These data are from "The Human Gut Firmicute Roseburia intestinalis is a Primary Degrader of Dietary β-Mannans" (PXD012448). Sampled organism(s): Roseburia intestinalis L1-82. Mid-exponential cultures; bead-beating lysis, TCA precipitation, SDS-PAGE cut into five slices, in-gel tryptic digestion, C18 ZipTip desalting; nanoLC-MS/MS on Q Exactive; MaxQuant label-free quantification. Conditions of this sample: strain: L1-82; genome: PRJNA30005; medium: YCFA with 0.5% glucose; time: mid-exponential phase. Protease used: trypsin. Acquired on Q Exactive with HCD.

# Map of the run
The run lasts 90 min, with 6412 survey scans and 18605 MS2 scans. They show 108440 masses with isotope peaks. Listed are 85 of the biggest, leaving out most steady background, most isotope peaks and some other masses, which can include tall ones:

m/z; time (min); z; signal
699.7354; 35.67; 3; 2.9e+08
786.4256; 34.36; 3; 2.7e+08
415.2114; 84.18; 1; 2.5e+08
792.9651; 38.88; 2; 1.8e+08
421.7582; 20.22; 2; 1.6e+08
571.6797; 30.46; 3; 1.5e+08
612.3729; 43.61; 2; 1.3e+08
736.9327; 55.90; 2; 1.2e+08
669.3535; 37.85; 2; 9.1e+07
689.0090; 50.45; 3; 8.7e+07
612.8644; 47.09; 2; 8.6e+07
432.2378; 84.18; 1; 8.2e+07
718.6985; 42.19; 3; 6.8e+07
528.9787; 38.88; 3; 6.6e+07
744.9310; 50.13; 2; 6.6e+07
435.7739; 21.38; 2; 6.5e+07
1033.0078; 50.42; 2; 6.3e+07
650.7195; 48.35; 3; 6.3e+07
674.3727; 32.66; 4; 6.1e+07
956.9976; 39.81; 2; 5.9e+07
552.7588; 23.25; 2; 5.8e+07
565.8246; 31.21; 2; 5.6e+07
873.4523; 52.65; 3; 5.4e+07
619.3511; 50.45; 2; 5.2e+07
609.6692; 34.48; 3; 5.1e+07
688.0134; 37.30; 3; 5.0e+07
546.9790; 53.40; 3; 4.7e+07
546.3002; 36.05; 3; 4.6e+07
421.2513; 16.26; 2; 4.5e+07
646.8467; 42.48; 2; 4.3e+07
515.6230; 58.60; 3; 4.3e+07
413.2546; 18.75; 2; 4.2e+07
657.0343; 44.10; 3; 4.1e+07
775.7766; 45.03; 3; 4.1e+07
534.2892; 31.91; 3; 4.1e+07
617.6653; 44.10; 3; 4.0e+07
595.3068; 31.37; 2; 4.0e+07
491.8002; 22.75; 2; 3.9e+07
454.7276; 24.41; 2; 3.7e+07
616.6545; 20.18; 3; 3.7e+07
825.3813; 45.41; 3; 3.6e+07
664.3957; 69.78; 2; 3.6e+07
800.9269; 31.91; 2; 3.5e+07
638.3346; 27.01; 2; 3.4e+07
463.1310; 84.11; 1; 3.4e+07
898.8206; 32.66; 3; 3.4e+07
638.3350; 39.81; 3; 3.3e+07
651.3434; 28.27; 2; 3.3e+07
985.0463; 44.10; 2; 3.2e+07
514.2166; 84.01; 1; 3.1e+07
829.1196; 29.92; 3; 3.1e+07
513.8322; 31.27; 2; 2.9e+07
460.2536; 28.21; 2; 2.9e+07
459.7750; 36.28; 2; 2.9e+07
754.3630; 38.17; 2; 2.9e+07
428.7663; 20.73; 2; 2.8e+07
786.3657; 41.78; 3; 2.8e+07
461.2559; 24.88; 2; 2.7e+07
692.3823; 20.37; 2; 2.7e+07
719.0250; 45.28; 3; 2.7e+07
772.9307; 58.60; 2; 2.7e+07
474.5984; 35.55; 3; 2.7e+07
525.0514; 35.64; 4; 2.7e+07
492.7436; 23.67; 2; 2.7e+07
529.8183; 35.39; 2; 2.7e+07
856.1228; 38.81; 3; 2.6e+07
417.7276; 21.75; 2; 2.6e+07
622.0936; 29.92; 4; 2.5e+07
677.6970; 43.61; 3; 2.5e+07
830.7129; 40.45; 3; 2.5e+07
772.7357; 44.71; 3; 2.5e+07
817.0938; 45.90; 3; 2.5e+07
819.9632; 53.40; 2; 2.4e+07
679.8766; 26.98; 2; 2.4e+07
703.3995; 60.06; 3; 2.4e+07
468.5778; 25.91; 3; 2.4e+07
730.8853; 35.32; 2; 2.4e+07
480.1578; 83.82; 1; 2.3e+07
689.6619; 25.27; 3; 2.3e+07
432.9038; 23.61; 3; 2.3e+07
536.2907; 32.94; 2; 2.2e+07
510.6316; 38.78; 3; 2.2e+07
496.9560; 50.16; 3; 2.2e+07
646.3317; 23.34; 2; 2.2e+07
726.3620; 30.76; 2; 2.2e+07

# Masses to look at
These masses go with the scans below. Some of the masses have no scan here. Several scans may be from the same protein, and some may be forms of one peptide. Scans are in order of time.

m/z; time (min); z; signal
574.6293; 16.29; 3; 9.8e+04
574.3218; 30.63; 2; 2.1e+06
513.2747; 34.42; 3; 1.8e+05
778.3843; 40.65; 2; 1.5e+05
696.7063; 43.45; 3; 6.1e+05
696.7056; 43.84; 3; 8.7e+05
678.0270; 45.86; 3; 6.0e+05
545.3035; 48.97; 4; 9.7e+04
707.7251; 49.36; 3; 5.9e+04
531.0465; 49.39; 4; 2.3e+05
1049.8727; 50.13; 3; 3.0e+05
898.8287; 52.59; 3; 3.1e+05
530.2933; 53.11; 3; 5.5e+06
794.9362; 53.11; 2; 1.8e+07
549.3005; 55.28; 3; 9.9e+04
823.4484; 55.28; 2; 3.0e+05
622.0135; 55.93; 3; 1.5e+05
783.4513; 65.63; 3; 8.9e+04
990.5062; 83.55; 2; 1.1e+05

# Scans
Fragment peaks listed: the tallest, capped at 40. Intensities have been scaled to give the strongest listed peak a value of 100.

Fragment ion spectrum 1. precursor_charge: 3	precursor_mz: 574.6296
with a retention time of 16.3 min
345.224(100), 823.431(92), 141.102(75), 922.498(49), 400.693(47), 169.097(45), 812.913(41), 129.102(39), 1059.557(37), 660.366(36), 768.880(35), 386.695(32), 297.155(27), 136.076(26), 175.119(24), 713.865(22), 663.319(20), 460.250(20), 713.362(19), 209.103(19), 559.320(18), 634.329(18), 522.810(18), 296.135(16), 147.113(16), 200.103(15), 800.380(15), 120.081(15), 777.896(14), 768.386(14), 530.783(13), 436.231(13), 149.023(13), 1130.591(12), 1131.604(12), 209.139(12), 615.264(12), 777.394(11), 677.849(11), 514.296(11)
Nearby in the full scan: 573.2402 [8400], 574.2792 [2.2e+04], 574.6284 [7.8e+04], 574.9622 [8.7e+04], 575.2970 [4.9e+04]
Matched peaks: none made
Proposed peptide: no confident match

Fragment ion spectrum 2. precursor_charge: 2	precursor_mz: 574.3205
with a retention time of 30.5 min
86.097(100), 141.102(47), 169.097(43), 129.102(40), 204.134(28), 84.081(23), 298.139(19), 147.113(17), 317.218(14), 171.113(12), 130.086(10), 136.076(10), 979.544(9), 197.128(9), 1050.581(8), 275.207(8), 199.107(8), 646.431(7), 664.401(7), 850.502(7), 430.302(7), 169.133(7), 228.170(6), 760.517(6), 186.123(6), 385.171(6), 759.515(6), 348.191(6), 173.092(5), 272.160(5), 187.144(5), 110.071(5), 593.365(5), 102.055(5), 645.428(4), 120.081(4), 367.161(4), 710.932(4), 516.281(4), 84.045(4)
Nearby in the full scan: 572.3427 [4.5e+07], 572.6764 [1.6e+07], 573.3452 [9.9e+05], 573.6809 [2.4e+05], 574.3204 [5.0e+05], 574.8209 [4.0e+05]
Matched peaks: 84.045 (immonium E-H2O), 84.081 (immonium K-NH3), 86.097 (immonium L/I), 102.055 (immonium E), 129.102 (y1-H2O), 130.086 (y1-NH3), 136.076 (immonium Y), 141.102 (a2), 147.113 (y1), 169.097 (b2), 171.113 (internal VA), 186.123 (y2-H2O), 204.134 (y2), 298.139 (b3), 317.218 (y3), 348.191 (internal AYL), 367.161 (b4-H2O), 385.171 (b4), 430.302 (y4), 593.365 (y5), 664.401 (y6), 850.502 (y8), 979.544 (y9), 1050.581 (y10)
Proposed peptide: PAESVAYLIGK
Reliability: confident
From: Electron transfer flavoprotein small subunit (carD, C7G574)

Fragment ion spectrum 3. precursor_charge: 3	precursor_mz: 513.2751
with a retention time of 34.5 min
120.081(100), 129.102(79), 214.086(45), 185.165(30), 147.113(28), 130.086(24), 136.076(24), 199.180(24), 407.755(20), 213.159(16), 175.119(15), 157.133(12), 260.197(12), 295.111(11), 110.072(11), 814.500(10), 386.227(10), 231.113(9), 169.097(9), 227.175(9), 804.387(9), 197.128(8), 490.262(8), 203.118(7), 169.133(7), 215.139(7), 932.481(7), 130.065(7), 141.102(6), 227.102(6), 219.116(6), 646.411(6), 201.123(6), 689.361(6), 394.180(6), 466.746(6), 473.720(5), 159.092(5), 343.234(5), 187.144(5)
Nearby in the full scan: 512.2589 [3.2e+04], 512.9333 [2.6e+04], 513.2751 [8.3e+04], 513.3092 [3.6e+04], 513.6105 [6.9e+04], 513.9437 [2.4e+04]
Matched peaks: 120.081 (immonium F), 129.102 (y1-H2O), 130.086 (y1-NH3), 147.113 (y1), 159.092 (immonium W), 231.113 (b2-CH4SO), 260.197 (y2), 295.111 (b2), 394.180 (b3), 466.746 (y7^2), 689.361 (y5), 804.387 (y6), 932.481 (y7)
Proposed peptide: FM(ox)VLVKDWENIK
Reliability: confident
From: Lipoprotein YerB (yerB, C7G7A7)

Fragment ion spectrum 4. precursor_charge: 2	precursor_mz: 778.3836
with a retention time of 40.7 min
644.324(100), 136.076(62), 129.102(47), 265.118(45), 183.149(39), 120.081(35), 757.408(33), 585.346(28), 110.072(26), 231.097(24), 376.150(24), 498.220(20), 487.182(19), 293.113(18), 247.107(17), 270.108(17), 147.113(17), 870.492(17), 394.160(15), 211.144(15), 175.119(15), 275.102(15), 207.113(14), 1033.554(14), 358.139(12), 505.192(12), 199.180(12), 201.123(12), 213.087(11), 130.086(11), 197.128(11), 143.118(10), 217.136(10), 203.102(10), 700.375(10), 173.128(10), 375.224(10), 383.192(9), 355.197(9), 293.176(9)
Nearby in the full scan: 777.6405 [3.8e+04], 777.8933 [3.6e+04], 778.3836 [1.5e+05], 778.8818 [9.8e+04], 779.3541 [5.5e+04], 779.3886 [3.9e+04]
Matched peaks: 129.102 (y1-H2O), 130.086 (y1-NH3), 136.076 (immonium Y), 147.113 (y1), 183.149 (internal LP-CO), 203.102 (internal TE-CO), 211.144 (internal LP), 213.087 (internal TE-H2O), 231.097 (internal TE), 265.118 (a2), 270.108 (internal PGD), 275.102 (b2-H2O), 293.113 (b2), 375.224 (y3), 376.150 (b3-H2O), 383.192 (internal LPGD), 394.160 (b3), 498.220 (internal PGDLD), 505.192 (b4-H2O), 644.324 (y6), 757.408 (y7), 870.492 (y8), 1033.554 (y9)
Proposed peptide: EYTEYILPGDLDK
Reliability: confident
From: Lipoprotein YerB (yerB, C7G7A7)

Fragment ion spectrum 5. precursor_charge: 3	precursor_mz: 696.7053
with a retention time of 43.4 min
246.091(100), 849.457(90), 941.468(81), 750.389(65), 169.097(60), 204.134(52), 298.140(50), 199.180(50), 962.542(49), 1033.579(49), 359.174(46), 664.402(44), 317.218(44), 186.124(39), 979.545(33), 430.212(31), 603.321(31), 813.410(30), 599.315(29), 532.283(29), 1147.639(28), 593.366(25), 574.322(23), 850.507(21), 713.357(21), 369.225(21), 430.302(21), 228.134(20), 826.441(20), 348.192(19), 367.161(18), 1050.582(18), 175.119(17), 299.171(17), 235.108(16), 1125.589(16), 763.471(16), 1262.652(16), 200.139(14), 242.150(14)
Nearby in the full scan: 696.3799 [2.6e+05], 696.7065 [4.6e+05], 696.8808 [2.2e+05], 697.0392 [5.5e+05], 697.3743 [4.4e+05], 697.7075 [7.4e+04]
Matched peaks: 186.124 (y2-H2O), 204.134 (y2), 298.140 (internal PAE), 317.218 (y3), 348.192 (internal AYL), 430.302 (y4), 574.322 (y11^2), 593.366 (y5), 599.315 (b6), 664.402 (y6), 713.357 (b7), 763.471 (y7), 826.441 (b8), 850.507 (y8), 941.468 (b9), 979.545 (y9), 1050.582 (y10), 1147.639 (y11), 1262.652 (y12)
Proposed peptide: GAGEK(cam)VNLDPAESVAYLIGK
Reliability: unlikely
Other contenders: (cam)-GAGEKVNLDPAESVAYLIGK - unlikely; GAGE(cam)KVNLDPAESVAYLIGK - unlikely
From: Electron transfer flavoprotein small subunit (carD, C7G574), if the peptide is right

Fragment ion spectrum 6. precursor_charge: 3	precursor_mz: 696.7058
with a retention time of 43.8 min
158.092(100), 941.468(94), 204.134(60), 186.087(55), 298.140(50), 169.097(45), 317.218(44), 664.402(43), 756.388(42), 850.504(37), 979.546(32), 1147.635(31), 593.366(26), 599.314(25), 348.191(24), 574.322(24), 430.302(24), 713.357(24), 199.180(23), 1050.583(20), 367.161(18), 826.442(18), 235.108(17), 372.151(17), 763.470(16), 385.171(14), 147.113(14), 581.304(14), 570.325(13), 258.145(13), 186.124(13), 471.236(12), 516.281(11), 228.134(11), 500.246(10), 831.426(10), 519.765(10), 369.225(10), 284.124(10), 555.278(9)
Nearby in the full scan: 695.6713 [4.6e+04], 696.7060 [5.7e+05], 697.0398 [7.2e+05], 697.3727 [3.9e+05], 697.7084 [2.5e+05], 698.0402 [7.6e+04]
Compared with scan 2, the neutral mass is about 940.47 Da heavier. Shared peaks include scan 2's y2, y3, y4, y5, y6, y8, y9 and y10.
Matched peaks: 147.113 (y1), 158.092 (a2), 169.097 (internal PA), 186.087 (b2), 186.124 (y2-H2O), 204.134 (y2), 228.134 (internal NL), 235.108 (internal AY), 258.145 (internal EK), 284.124 (internal DPA), 298.140 (internal PAE), 317.218 (y3), 348.191 (internal AYL), 372.151 (b4), 385.171 (internal PAES), 430.302 (y4), 471.236 (b9^2), 500.246 (b5), 519.765 (b10^2), 555.278 (b11^2), 574.322 (y11^2), 581.304 (b6-H2O), 593.366 (y5), 599.314 (b6), 664.402 (y6), 713.357 (b7), 763.470 (y7), 826.442 (b8), 850.504 (y8), 941.468 (b9), 979.546 (y9), 1050.583 (y10), 1147.635 (y11)
Proposed peptide: (cam)-GAGEKVNLDPAESVAYLIGK
Reliability: likely
From: Electron transfer flavoprotein small subunit (carD, C7G574), if the peptide is right

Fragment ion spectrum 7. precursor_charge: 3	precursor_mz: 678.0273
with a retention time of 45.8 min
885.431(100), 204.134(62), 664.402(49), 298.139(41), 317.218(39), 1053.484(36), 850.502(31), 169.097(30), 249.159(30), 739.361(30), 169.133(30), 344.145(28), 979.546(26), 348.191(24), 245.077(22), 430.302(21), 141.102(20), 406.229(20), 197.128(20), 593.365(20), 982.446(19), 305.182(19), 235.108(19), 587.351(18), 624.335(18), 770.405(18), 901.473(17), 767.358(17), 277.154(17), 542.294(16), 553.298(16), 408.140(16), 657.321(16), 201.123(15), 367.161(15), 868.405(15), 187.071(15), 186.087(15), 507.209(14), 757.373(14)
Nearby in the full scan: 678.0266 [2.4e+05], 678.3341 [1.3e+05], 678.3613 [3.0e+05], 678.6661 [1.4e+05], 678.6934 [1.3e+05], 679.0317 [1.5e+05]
Against scan 2, the neutral mass is about 884.43 Da heavier. Shared peaks include scan 2's y2, y3, y4, y5, y6, y8 and y9.
Matched peaks: 141.102 (internal PA-CO), 169.097 (internal PA), 186.087 (b3), 187.071 (internal GE), 204.134 (y2), 235.108 (internal AY), 249.159 (internal YL-CO), 277.154 (internal YL), 298.139 (internal PAE), 317.218 (y3), 344.145 (internal N(deam)LD), 348.191 (internal AYL), 430.302 (y4), 542.294 (b6), 593.365 (y5), 657.321 (b7), 664.402 (y6), 770.405 (b8), 850.502 (y8), 868.405 (b9-NH3), 885.431 (b9), 979.546 (y9)
Proposed peptide: GAGEKVN(deam)LDPAESVAYLIGK
Reliability: confident
From: Electron transfer flavoprotein small subunit (carD, C7G574)

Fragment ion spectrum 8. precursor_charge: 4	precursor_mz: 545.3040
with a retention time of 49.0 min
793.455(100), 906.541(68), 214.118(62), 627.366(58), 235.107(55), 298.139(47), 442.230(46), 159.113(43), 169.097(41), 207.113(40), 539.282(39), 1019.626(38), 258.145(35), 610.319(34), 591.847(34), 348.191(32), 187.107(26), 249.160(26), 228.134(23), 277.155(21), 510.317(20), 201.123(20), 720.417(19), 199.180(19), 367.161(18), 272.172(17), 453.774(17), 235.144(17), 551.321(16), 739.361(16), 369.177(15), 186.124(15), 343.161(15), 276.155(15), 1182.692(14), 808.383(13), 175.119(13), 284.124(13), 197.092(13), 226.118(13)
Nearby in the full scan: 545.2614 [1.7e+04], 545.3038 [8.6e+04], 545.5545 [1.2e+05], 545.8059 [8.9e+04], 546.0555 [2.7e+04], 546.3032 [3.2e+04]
Matched peaks: 159.113 (internal SV-CO), 169.097 (internal PA), 186.124 (a2), 187.107 (internal SV), 197.092 (b2-NH3), 207.113 (internal AY-CO), 214.118 (b2), 228.134 (internal NL), 235.107 (internal AY), 249.160 (internal YL-CO), 258.145 (y2-H2O), 276.155 (y2), 277.155 (internal YL), 284.124 (internal DPA), 298.139 (internal PAE), 343.161 (internal NLD), 348.191 (internal AYL), 442.230 (b4), 453.774 (y7^2), 510.317 (y8^2), 539.282 (b5), 551.321 (y4), 591.847 (y9^2), 610.319 (b6), 627.366 (y10^2), 720.417 (y12^2), 739.361 (b7), 793.455 (y6), 808.383 (b8-H2O), 906.541 (y7), 1019.626 (y8), 1182.692 (y9)
Proposed peptide: VNLDPAESVAYLIGK(cam)FKEK
Reliability: likely
From: Electron transfer flavoprotein small subunit (carD, C7G574), if the peptide is right

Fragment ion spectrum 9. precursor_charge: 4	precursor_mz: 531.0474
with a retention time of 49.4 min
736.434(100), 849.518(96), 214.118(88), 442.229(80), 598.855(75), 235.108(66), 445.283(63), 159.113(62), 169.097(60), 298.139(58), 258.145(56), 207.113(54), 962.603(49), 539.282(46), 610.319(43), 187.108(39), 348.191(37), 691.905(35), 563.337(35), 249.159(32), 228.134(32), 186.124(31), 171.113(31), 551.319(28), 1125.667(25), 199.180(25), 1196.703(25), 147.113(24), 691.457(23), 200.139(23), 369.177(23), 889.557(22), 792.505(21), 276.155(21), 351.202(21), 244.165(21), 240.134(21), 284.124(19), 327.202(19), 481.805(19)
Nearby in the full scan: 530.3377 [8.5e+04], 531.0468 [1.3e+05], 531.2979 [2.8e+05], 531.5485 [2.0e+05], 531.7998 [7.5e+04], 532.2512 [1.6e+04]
Matched peaks: 147.113 (y1), 159.113 (internal SV-CO), 169.097 (internal PA), 171.113 (internal VA), 186.124 (a2), 187.108 (internal SV), 200.139 (internal NL-CO), 207.113 (internal AY-CO), 214.118 (b2), 228.134 (internal NL), 235.108 (internal AY), 258.145 (y2-H2O), 276.155 (y2), 284.124 (internal DPA), 298.139 (internal PAE), 327.202 (b3), 348.191 (internal AYL), 442.229 (b4), 481.805 (y8^2), 539.282 (b5), 551.319 (y4), 563.337 (y9^2), 598.855 (y10^2), 610.319 (b6), 691.905 (y12^2), 736.434 (y6), 849.518 (y7), 962.603 (y8), 1125.667 (y9), 1196.703 (y10)
Proposed peptide: VNLDPAESVAYLIGKFKEK
Reliability: confident
From: Electron transfer flavoprotein small subunit (carD, C7G574)

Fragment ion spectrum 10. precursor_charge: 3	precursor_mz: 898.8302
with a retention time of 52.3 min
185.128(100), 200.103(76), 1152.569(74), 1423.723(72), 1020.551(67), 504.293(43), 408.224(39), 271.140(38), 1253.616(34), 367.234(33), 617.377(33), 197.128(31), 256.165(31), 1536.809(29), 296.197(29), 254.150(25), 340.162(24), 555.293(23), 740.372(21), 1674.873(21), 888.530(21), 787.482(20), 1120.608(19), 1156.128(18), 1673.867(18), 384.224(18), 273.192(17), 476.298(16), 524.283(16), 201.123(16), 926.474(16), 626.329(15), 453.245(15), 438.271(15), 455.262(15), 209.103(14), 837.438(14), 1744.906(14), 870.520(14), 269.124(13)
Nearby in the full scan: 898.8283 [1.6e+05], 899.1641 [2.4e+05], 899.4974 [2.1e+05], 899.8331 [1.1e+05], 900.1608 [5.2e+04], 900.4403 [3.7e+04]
Matched peaks: none made
Proposed peptide: unknown

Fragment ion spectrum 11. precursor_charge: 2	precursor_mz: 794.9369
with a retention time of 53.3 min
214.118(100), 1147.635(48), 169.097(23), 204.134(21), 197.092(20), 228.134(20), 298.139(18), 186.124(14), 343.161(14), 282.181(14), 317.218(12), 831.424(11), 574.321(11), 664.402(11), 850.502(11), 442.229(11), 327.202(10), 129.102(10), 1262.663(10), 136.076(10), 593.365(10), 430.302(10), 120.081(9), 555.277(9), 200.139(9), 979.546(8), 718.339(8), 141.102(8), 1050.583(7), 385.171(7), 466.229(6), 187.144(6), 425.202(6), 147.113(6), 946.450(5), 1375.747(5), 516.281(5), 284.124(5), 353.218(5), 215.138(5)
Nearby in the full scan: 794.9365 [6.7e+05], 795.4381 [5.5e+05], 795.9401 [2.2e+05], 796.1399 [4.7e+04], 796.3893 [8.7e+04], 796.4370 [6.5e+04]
Relative to scan 2, the neutral mass is about 441.23 Da heavier. Recurring here: scan 2's y2, y3, y4, y5, y6, y8, y9 and y10.
Matched peaks: 129.102 (y1-H2O), 136.076 (immonium Y), 141.102 (internal PA-CO), 147.113 (y1), 169.097 (internal PA), 186.124 (a2), 197.092 (b2-NH3), 200.139 (internal NL-CO), 204.134 (y2), 214.118 (b2), 228.134 (internal NL), 284.124 (internal DPA), 298.139 (internal PAE), 317.218 (y3), 327.202 (b3), 343.161 (internal NLD), 385.171 (internal PAES), 425.202 (b4-NH3), 430.302 (y4), 442.229 (b4), 555.277 (internal PAESVA), 574.321 (y11^2), 593.365 (y5), 664.402 (y6), 850.502 (y8), 979.546 (y9), 1050.583 (y10), 1147.635 (y11), 1262.663 (y12), 1375.747 (y13)
Proposed peptide: VNLDPAESVAYLIGK
Reliability: confident
From: Electron transfer flavoprotein small subunit (carD, C7G574)

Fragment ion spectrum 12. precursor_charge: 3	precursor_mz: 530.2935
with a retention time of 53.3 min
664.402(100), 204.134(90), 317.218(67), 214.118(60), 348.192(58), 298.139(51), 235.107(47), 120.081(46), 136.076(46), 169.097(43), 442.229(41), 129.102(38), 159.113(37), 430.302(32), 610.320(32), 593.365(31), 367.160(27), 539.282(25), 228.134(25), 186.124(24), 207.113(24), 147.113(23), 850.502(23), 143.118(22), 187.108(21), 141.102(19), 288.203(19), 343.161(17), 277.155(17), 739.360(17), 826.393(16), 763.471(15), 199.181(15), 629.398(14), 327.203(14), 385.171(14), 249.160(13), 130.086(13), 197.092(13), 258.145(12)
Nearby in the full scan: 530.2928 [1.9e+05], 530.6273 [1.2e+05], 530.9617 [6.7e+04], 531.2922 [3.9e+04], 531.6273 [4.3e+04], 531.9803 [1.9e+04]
The same neutral mass as scan 11, in a different charge state and at about the same time. The peaks in common include scan 11's b4, y1, y2, y3, y4, y5, y6 and y8.
Matched peaks: 129.102 (y1-H2O), 130.086 (y1-NH3), 136.076 (immonium Y), 141.102 (internal PA-CO), 147.113 (y1), 159.113 (y3^2), 169.097 (internal PA), 186.124 (a2), 187.108 (y2-NH3), 197.092 (b2-NH3), 204.134 (y2), 207.113 (internal AY-CO), 214.118 (b2), 228.134 (internal NL), 235.107 (internal AY), 249.160 (internal YL-CO), 258.145 (internal SVA), 277.155 (internal YL), 298.139 (internal PAE), 317.218 (y3), 327.203 (b3), 343.161 (internal NLD), 348.192 (internal AYL), 385.171 (internal PAES), 430.302 (y4), 442.229 (b4), 539.282 (b5), 593.365 (y5), 610.320 (b6), 664.402 (y6), 739.360 (b7), 763.471 (y7), 826.393 (b8), 850.502 (y8)
Proposed peptide: VNLDPAESVAYLIGK
Reliability: confident
From: Electron transfer flavoprotein small subunit (carD, C7G574)

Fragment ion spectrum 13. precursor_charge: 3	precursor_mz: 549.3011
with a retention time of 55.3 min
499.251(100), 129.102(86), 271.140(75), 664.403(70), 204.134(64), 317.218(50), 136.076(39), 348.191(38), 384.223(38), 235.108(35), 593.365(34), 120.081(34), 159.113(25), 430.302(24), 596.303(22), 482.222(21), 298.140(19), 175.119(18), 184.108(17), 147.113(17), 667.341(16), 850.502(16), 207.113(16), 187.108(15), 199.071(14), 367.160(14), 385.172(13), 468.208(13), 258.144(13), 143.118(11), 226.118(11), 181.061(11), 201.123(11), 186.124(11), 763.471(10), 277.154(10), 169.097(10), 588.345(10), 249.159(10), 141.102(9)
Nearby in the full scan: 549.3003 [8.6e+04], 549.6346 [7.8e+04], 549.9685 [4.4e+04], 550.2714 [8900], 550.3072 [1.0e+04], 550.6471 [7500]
Relative to scan 11, the neutral mass is about 57.02 Da heavier. Recurring here: that scan's y1, y2, y3, y4, y5, y6 and y8. Moved by the same mass: scan 11's b2 to 271.140, b3 to 384.223, b4 to 499.251.
Matched peaks: 129.102 (a1), 136.076 (immonium Y), 141.102 (internal PA-CO), 147.113 (y1), 159.113 (y3^2), 169.097 (internal PA), 186.124 (y2-H2O), 187.108 (y2-NH3), 204.134 (y2), 207.113 (internal AY-CO), 235.108 (internal AY), 249.159 (internal YL-CO), 258.144 (internal SVA), 271.140 (b2), 277.154 (internal YL), 298.140 (internal PAE), 317.218 (y3), 348.191 (internal AYL), 384.223 (b3), 385.172 (internal PAES), 430.302 (y4), 482.222 (b4-NH3), 499.251 (b4), 593.365 (y5), 596.303 (b5), 664.403 (y6), 667.341 (b6), 763.471 (y7), 850.502 (y8)
Proposed peptide: (cam)-VNLDPAESVAYLIGK
Reliability: likely
From: Electron transfer flavoprotein small subunit (carD, C7G574), if the peptide is right

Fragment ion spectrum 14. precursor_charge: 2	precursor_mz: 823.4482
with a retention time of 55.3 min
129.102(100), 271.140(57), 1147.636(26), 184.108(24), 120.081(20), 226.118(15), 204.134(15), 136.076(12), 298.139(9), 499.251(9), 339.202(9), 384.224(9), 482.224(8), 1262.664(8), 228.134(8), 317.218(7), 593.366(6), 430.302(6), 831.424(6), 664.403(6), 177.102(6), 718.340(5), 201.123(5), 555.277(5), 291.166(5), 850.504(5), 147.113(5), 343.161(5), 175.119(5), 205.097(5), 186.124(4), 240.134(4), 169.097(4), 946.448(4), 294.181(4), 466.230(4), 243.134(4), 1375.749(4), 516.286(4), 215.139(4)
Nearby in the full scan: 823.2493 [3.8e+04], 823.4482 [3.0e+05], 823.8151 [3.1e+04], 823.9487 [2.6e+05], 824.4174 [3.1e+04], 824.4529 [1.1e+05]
Against scan 11, the neutral mass is about 57.02 Da heavier. Shared peaks include scan 11's y3, y4, y5, y6, y8, y11, y12 and y13. Shifted by that mass: scan 11's b2 to 271.140, b3 to 384.224, b4 to 499.251.
Matched peaks: 129.102 (a1), 136.076 (immonium Y), 147.113 (y1), 169.097 (internal PA), 186.124 (y2-H2O), 204.134 (y2), 228.134 (internal NL), 271.140 (b2), 298.139 (internal PAE), 317.218 (y3), 343.161 (internal NLD), 384.224 (b3), 430.302 (y4), 482.224 (b4-NH3), 499.251 (b4), 555.277 (internal PAESVA), 593.366 (y5), 664.403 (y6), 850.504 (y8), 1147.636 (y11), 1262.664 (y12), 1375.749 (y13)
Proposed peptide: (cam)-VNLDPAESVAYLIGK
Reliability: likely
From: Electron transfer flavoprotein small subunit (carD, C7G574), if the peptide is right

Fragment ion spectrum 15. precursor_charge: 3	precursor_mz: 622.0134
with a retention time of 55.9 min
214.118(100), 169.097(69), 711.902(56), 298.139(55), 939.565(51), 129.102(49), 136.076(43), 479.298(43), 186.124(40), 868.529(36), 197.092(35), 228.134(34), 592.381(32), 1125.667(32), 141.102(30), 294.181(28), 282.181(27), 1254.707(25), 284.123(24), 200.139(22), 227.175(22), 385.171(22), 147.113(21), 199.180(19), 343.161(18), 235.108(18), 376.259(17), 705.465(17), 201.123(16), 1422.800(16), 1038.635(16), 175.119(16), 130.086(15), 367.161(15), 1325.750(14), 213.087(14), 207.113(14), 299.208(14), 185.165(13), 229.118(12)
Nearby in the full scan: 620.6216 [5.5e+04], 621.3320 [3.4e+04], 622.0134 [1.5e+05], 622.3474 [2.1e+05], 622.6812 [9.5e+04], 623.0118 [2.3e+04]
Relative to scan 9, this peptide measures about 257.14 Da lighter. Shared peaks include scan 9's b2 and y1. Moved by the same mass: that scan's y4 to 294.181 (y2 here), y6 to 479.298 (y4 here), y7 to 592.381 (y5 here), y8 to 705.465 (y6 here), y9 to 868.529 (y7 here).
Matched peaks: 129.102 (y1-H2O), 130.086 (y1-NH3), 136.076 (immonium Y), 141.102 (internal PA-CO), 147.113 (y1), 169.097 (internal PA), 186.124 (a2), 197.092 (b2-NH3), 199.180 (internal LI-CO), 200.139 (internal NL-CO), 201.123 (internal LD-CO), 207.113 (internal AY-CO), 213.087 (internal DP), 214.118 (b2), 227.175 (internal LI), 228.134 (internal NL), 229.118 (internal LD), 235.108 (internal AY), 284.123 (internal DPA), 294.181 (y2), 298.139 (internal PAE), 299.208 (a3), 343.161 (internal NLD), 385.171 (internal PAES), 479.298 (y4), 592.381 (y5), 705.465 (y6), 711.902 (y13^2), 868.529 (y7), 939.565 (y8), 1038.635 (y9), 1125.667 (y10), 1254.707 (y11), 1325.750 (y12), 1422.800 (y13)
Proposed peptide: VNLDPAESVAYLIGKFK
Reliability: confident
From: Electron transfer flavoprotein small subunit (carD, C7G574)

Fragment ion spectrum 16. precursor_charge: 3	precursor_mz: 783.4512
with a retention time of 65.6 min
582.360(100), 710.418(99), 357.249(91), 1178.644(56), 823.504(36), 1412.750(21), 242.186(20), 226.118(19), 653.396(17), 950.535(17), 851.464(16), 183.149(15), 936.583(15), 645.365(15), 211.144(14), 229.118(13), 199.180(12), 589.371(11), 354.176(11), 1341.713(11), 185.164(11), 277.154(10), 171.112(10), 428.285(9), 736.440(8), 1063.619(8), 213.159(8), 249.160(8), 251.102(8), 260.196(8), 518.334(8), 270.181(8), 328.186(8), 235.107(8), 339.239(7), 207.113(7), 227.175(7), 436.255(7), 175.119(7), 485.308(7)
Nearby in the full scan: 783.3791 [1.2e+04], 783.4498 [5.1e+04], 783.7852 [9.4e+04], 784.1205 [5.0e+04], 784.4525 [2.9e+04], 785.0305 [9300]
Matched peaks: 171.112 (internal LG), 183.149 (internal PL-CO), 185.164 (internal VL-CO), 199.180 (internal LL-CO), 207.113 (internal YA-CO), 211.144 (internal PL), 213.159 (internal VL), 226.118 (internal GAP), 227.175 (internal LL), 229.118 (internal LD), 235.107 (internal YA), 242.186 (b2), 249.160 (internal LY-CO), 260.196 (y2), 277.154 (internal LY), 328.186 (internal DVL), 339.239 (y3-H2O), 357.249 (y3), 428.285 (y4), 436.255 (internal PGAPL), 485.308 (y5), 518.334 (b4), 582.360 (y6), 589.371 (b5), 653.396 (y7), 710.418 (y8), 736.440 (b6), 823.504 (y9), 851.464 (b7), 936.583 (y10), 950.535 (b8), 1063.619 (b9), 1178.644 (b10), 1341.713 (b11), 1412.750 (b12)
Proposed peptide: KLYLAFDVLDYALLGAPGAPLK
Reliability: confident
From: Peptidase M16C associated domain-containing protein (RIL182_02903, A0AAQ2Z8F7)

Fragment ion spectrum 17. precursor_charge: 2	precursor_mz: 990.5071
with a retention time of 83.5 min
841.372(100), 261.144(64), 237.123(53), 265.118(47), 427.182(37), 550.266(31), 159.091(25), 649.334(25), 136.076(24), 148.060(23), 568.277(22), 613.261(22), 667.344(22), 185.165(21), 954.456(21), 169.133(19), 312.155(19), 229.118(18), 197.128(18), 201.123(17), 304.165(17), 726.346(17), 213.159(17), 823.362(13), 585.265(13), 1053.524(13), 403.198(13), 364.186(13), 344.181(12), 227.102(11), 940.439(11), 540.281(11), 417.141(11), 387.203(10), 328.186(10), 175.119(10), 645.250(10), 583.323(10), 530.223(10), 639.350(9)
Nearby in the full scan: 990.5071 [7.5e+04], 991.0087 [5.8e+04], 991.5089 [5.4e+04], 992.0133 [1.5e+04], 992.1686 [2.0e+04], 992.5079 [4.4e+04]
Matched peaks: 136.076 (immonium Y), 148.060 (y1), 159.091 (immonium W), 169.133 (internal VP-CO), 185.165 (internal LV-CO), 197.128 (internal VP), 201.123 (internal LD-CO), 213.159 (internal LV), 229.118 (internal LD), 237.123 (a2), 261.144 (y2), 265.118 (b2), 304.165 (internal VGF), 312.155 (internal PVD), 328.186 (internal DLV), 364.186 (b3), 403.198 (b4-H2O), 417.141 (internal DDW), 427.182 (internal PVDD), 530.223 (internal DDWL), 540.281 (a5), 550.266 (b5-H2O), 568.277 (b5), 613.261 (internal PVDDW), 639.350 (a6), 649.334 (b6-H2O), 667.344 (b6), 726.346 (internal PVDDWL)
Proposed peptide: TYVGFVPVDDWLDLVIE
Reliability: probable
From: Lipoprotein YerB (yerB, C7G7A7)

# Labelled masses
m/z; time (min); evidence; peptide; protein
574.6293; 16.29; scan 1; no label; -
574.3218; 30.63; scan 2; PAESVAYLIGK; carD
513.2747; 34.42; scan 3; FM(ox)VLVKDWENIK; yerB
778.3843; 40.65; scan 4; EYTEYILPGDLDK; yerB
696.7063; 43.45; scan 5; GAGEK(cam)VNLDPAESVAYLIGK (only a guess); carD, if the peptide is right
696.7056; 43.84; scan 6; (cam)-GAGEKVNLDPAESVAYLIGK (uncertain); carD, if the peptide is right
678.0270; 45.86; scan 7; GAGEKVN(deam)LDPAESVAYLIGK; carD
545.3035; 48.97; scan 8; VNLDPAESVAYLIGK(cam)FKEK (uncertain); carD, if the peptide is right
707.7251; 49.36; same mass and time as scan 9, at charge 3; VNLDPAESVAYLIGKFKEK; carD
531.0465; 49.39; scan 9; VNLDPAESVAYLIGKFKEK; carD
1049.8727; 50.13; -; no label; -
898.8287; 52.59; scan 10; no label; -
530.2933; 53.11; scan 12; VNLDPAESVAYLIGK; carD
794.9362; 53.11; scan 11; VNLDPAESVAYLIGK; carD
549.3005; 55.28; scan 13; (cam)-VNLDPAESVAYLIGK (uncertain); carD, if the peptide is right
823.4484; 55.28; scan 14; (cam)-VNLDPAESVAYLIGK (uncertain); carD, if the peptide is right
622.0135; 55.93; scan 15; VNLDPAESVAYLIGKFK; carD
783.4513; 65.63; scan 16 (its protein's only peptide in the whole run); KLYLAFDVLDYALLGAPGAPLK; Peptidase M16C associated domain-containing protein (A0AAQ2Z8F7) (rests on one peptide)
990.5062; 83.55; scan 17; TYVGFVPVDDWLDLVIE; yerB

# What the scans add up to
- Scans 2, 7, 9, 11, 12 and 15: 5 peptides of Electron transfer flavoprotein small subunit (carD, C7G574). These scans cover residues 234-257 of its 260 residues. Scans 5, 6, 8, 13 and 14 may belong here too.
- Scans 3, 4 and 17: 3 peptides of Lipoprotein YerB (yerB, C7G7A7). These scans cover residues 110-121, 179-191 and 343-359 of its 359 residues.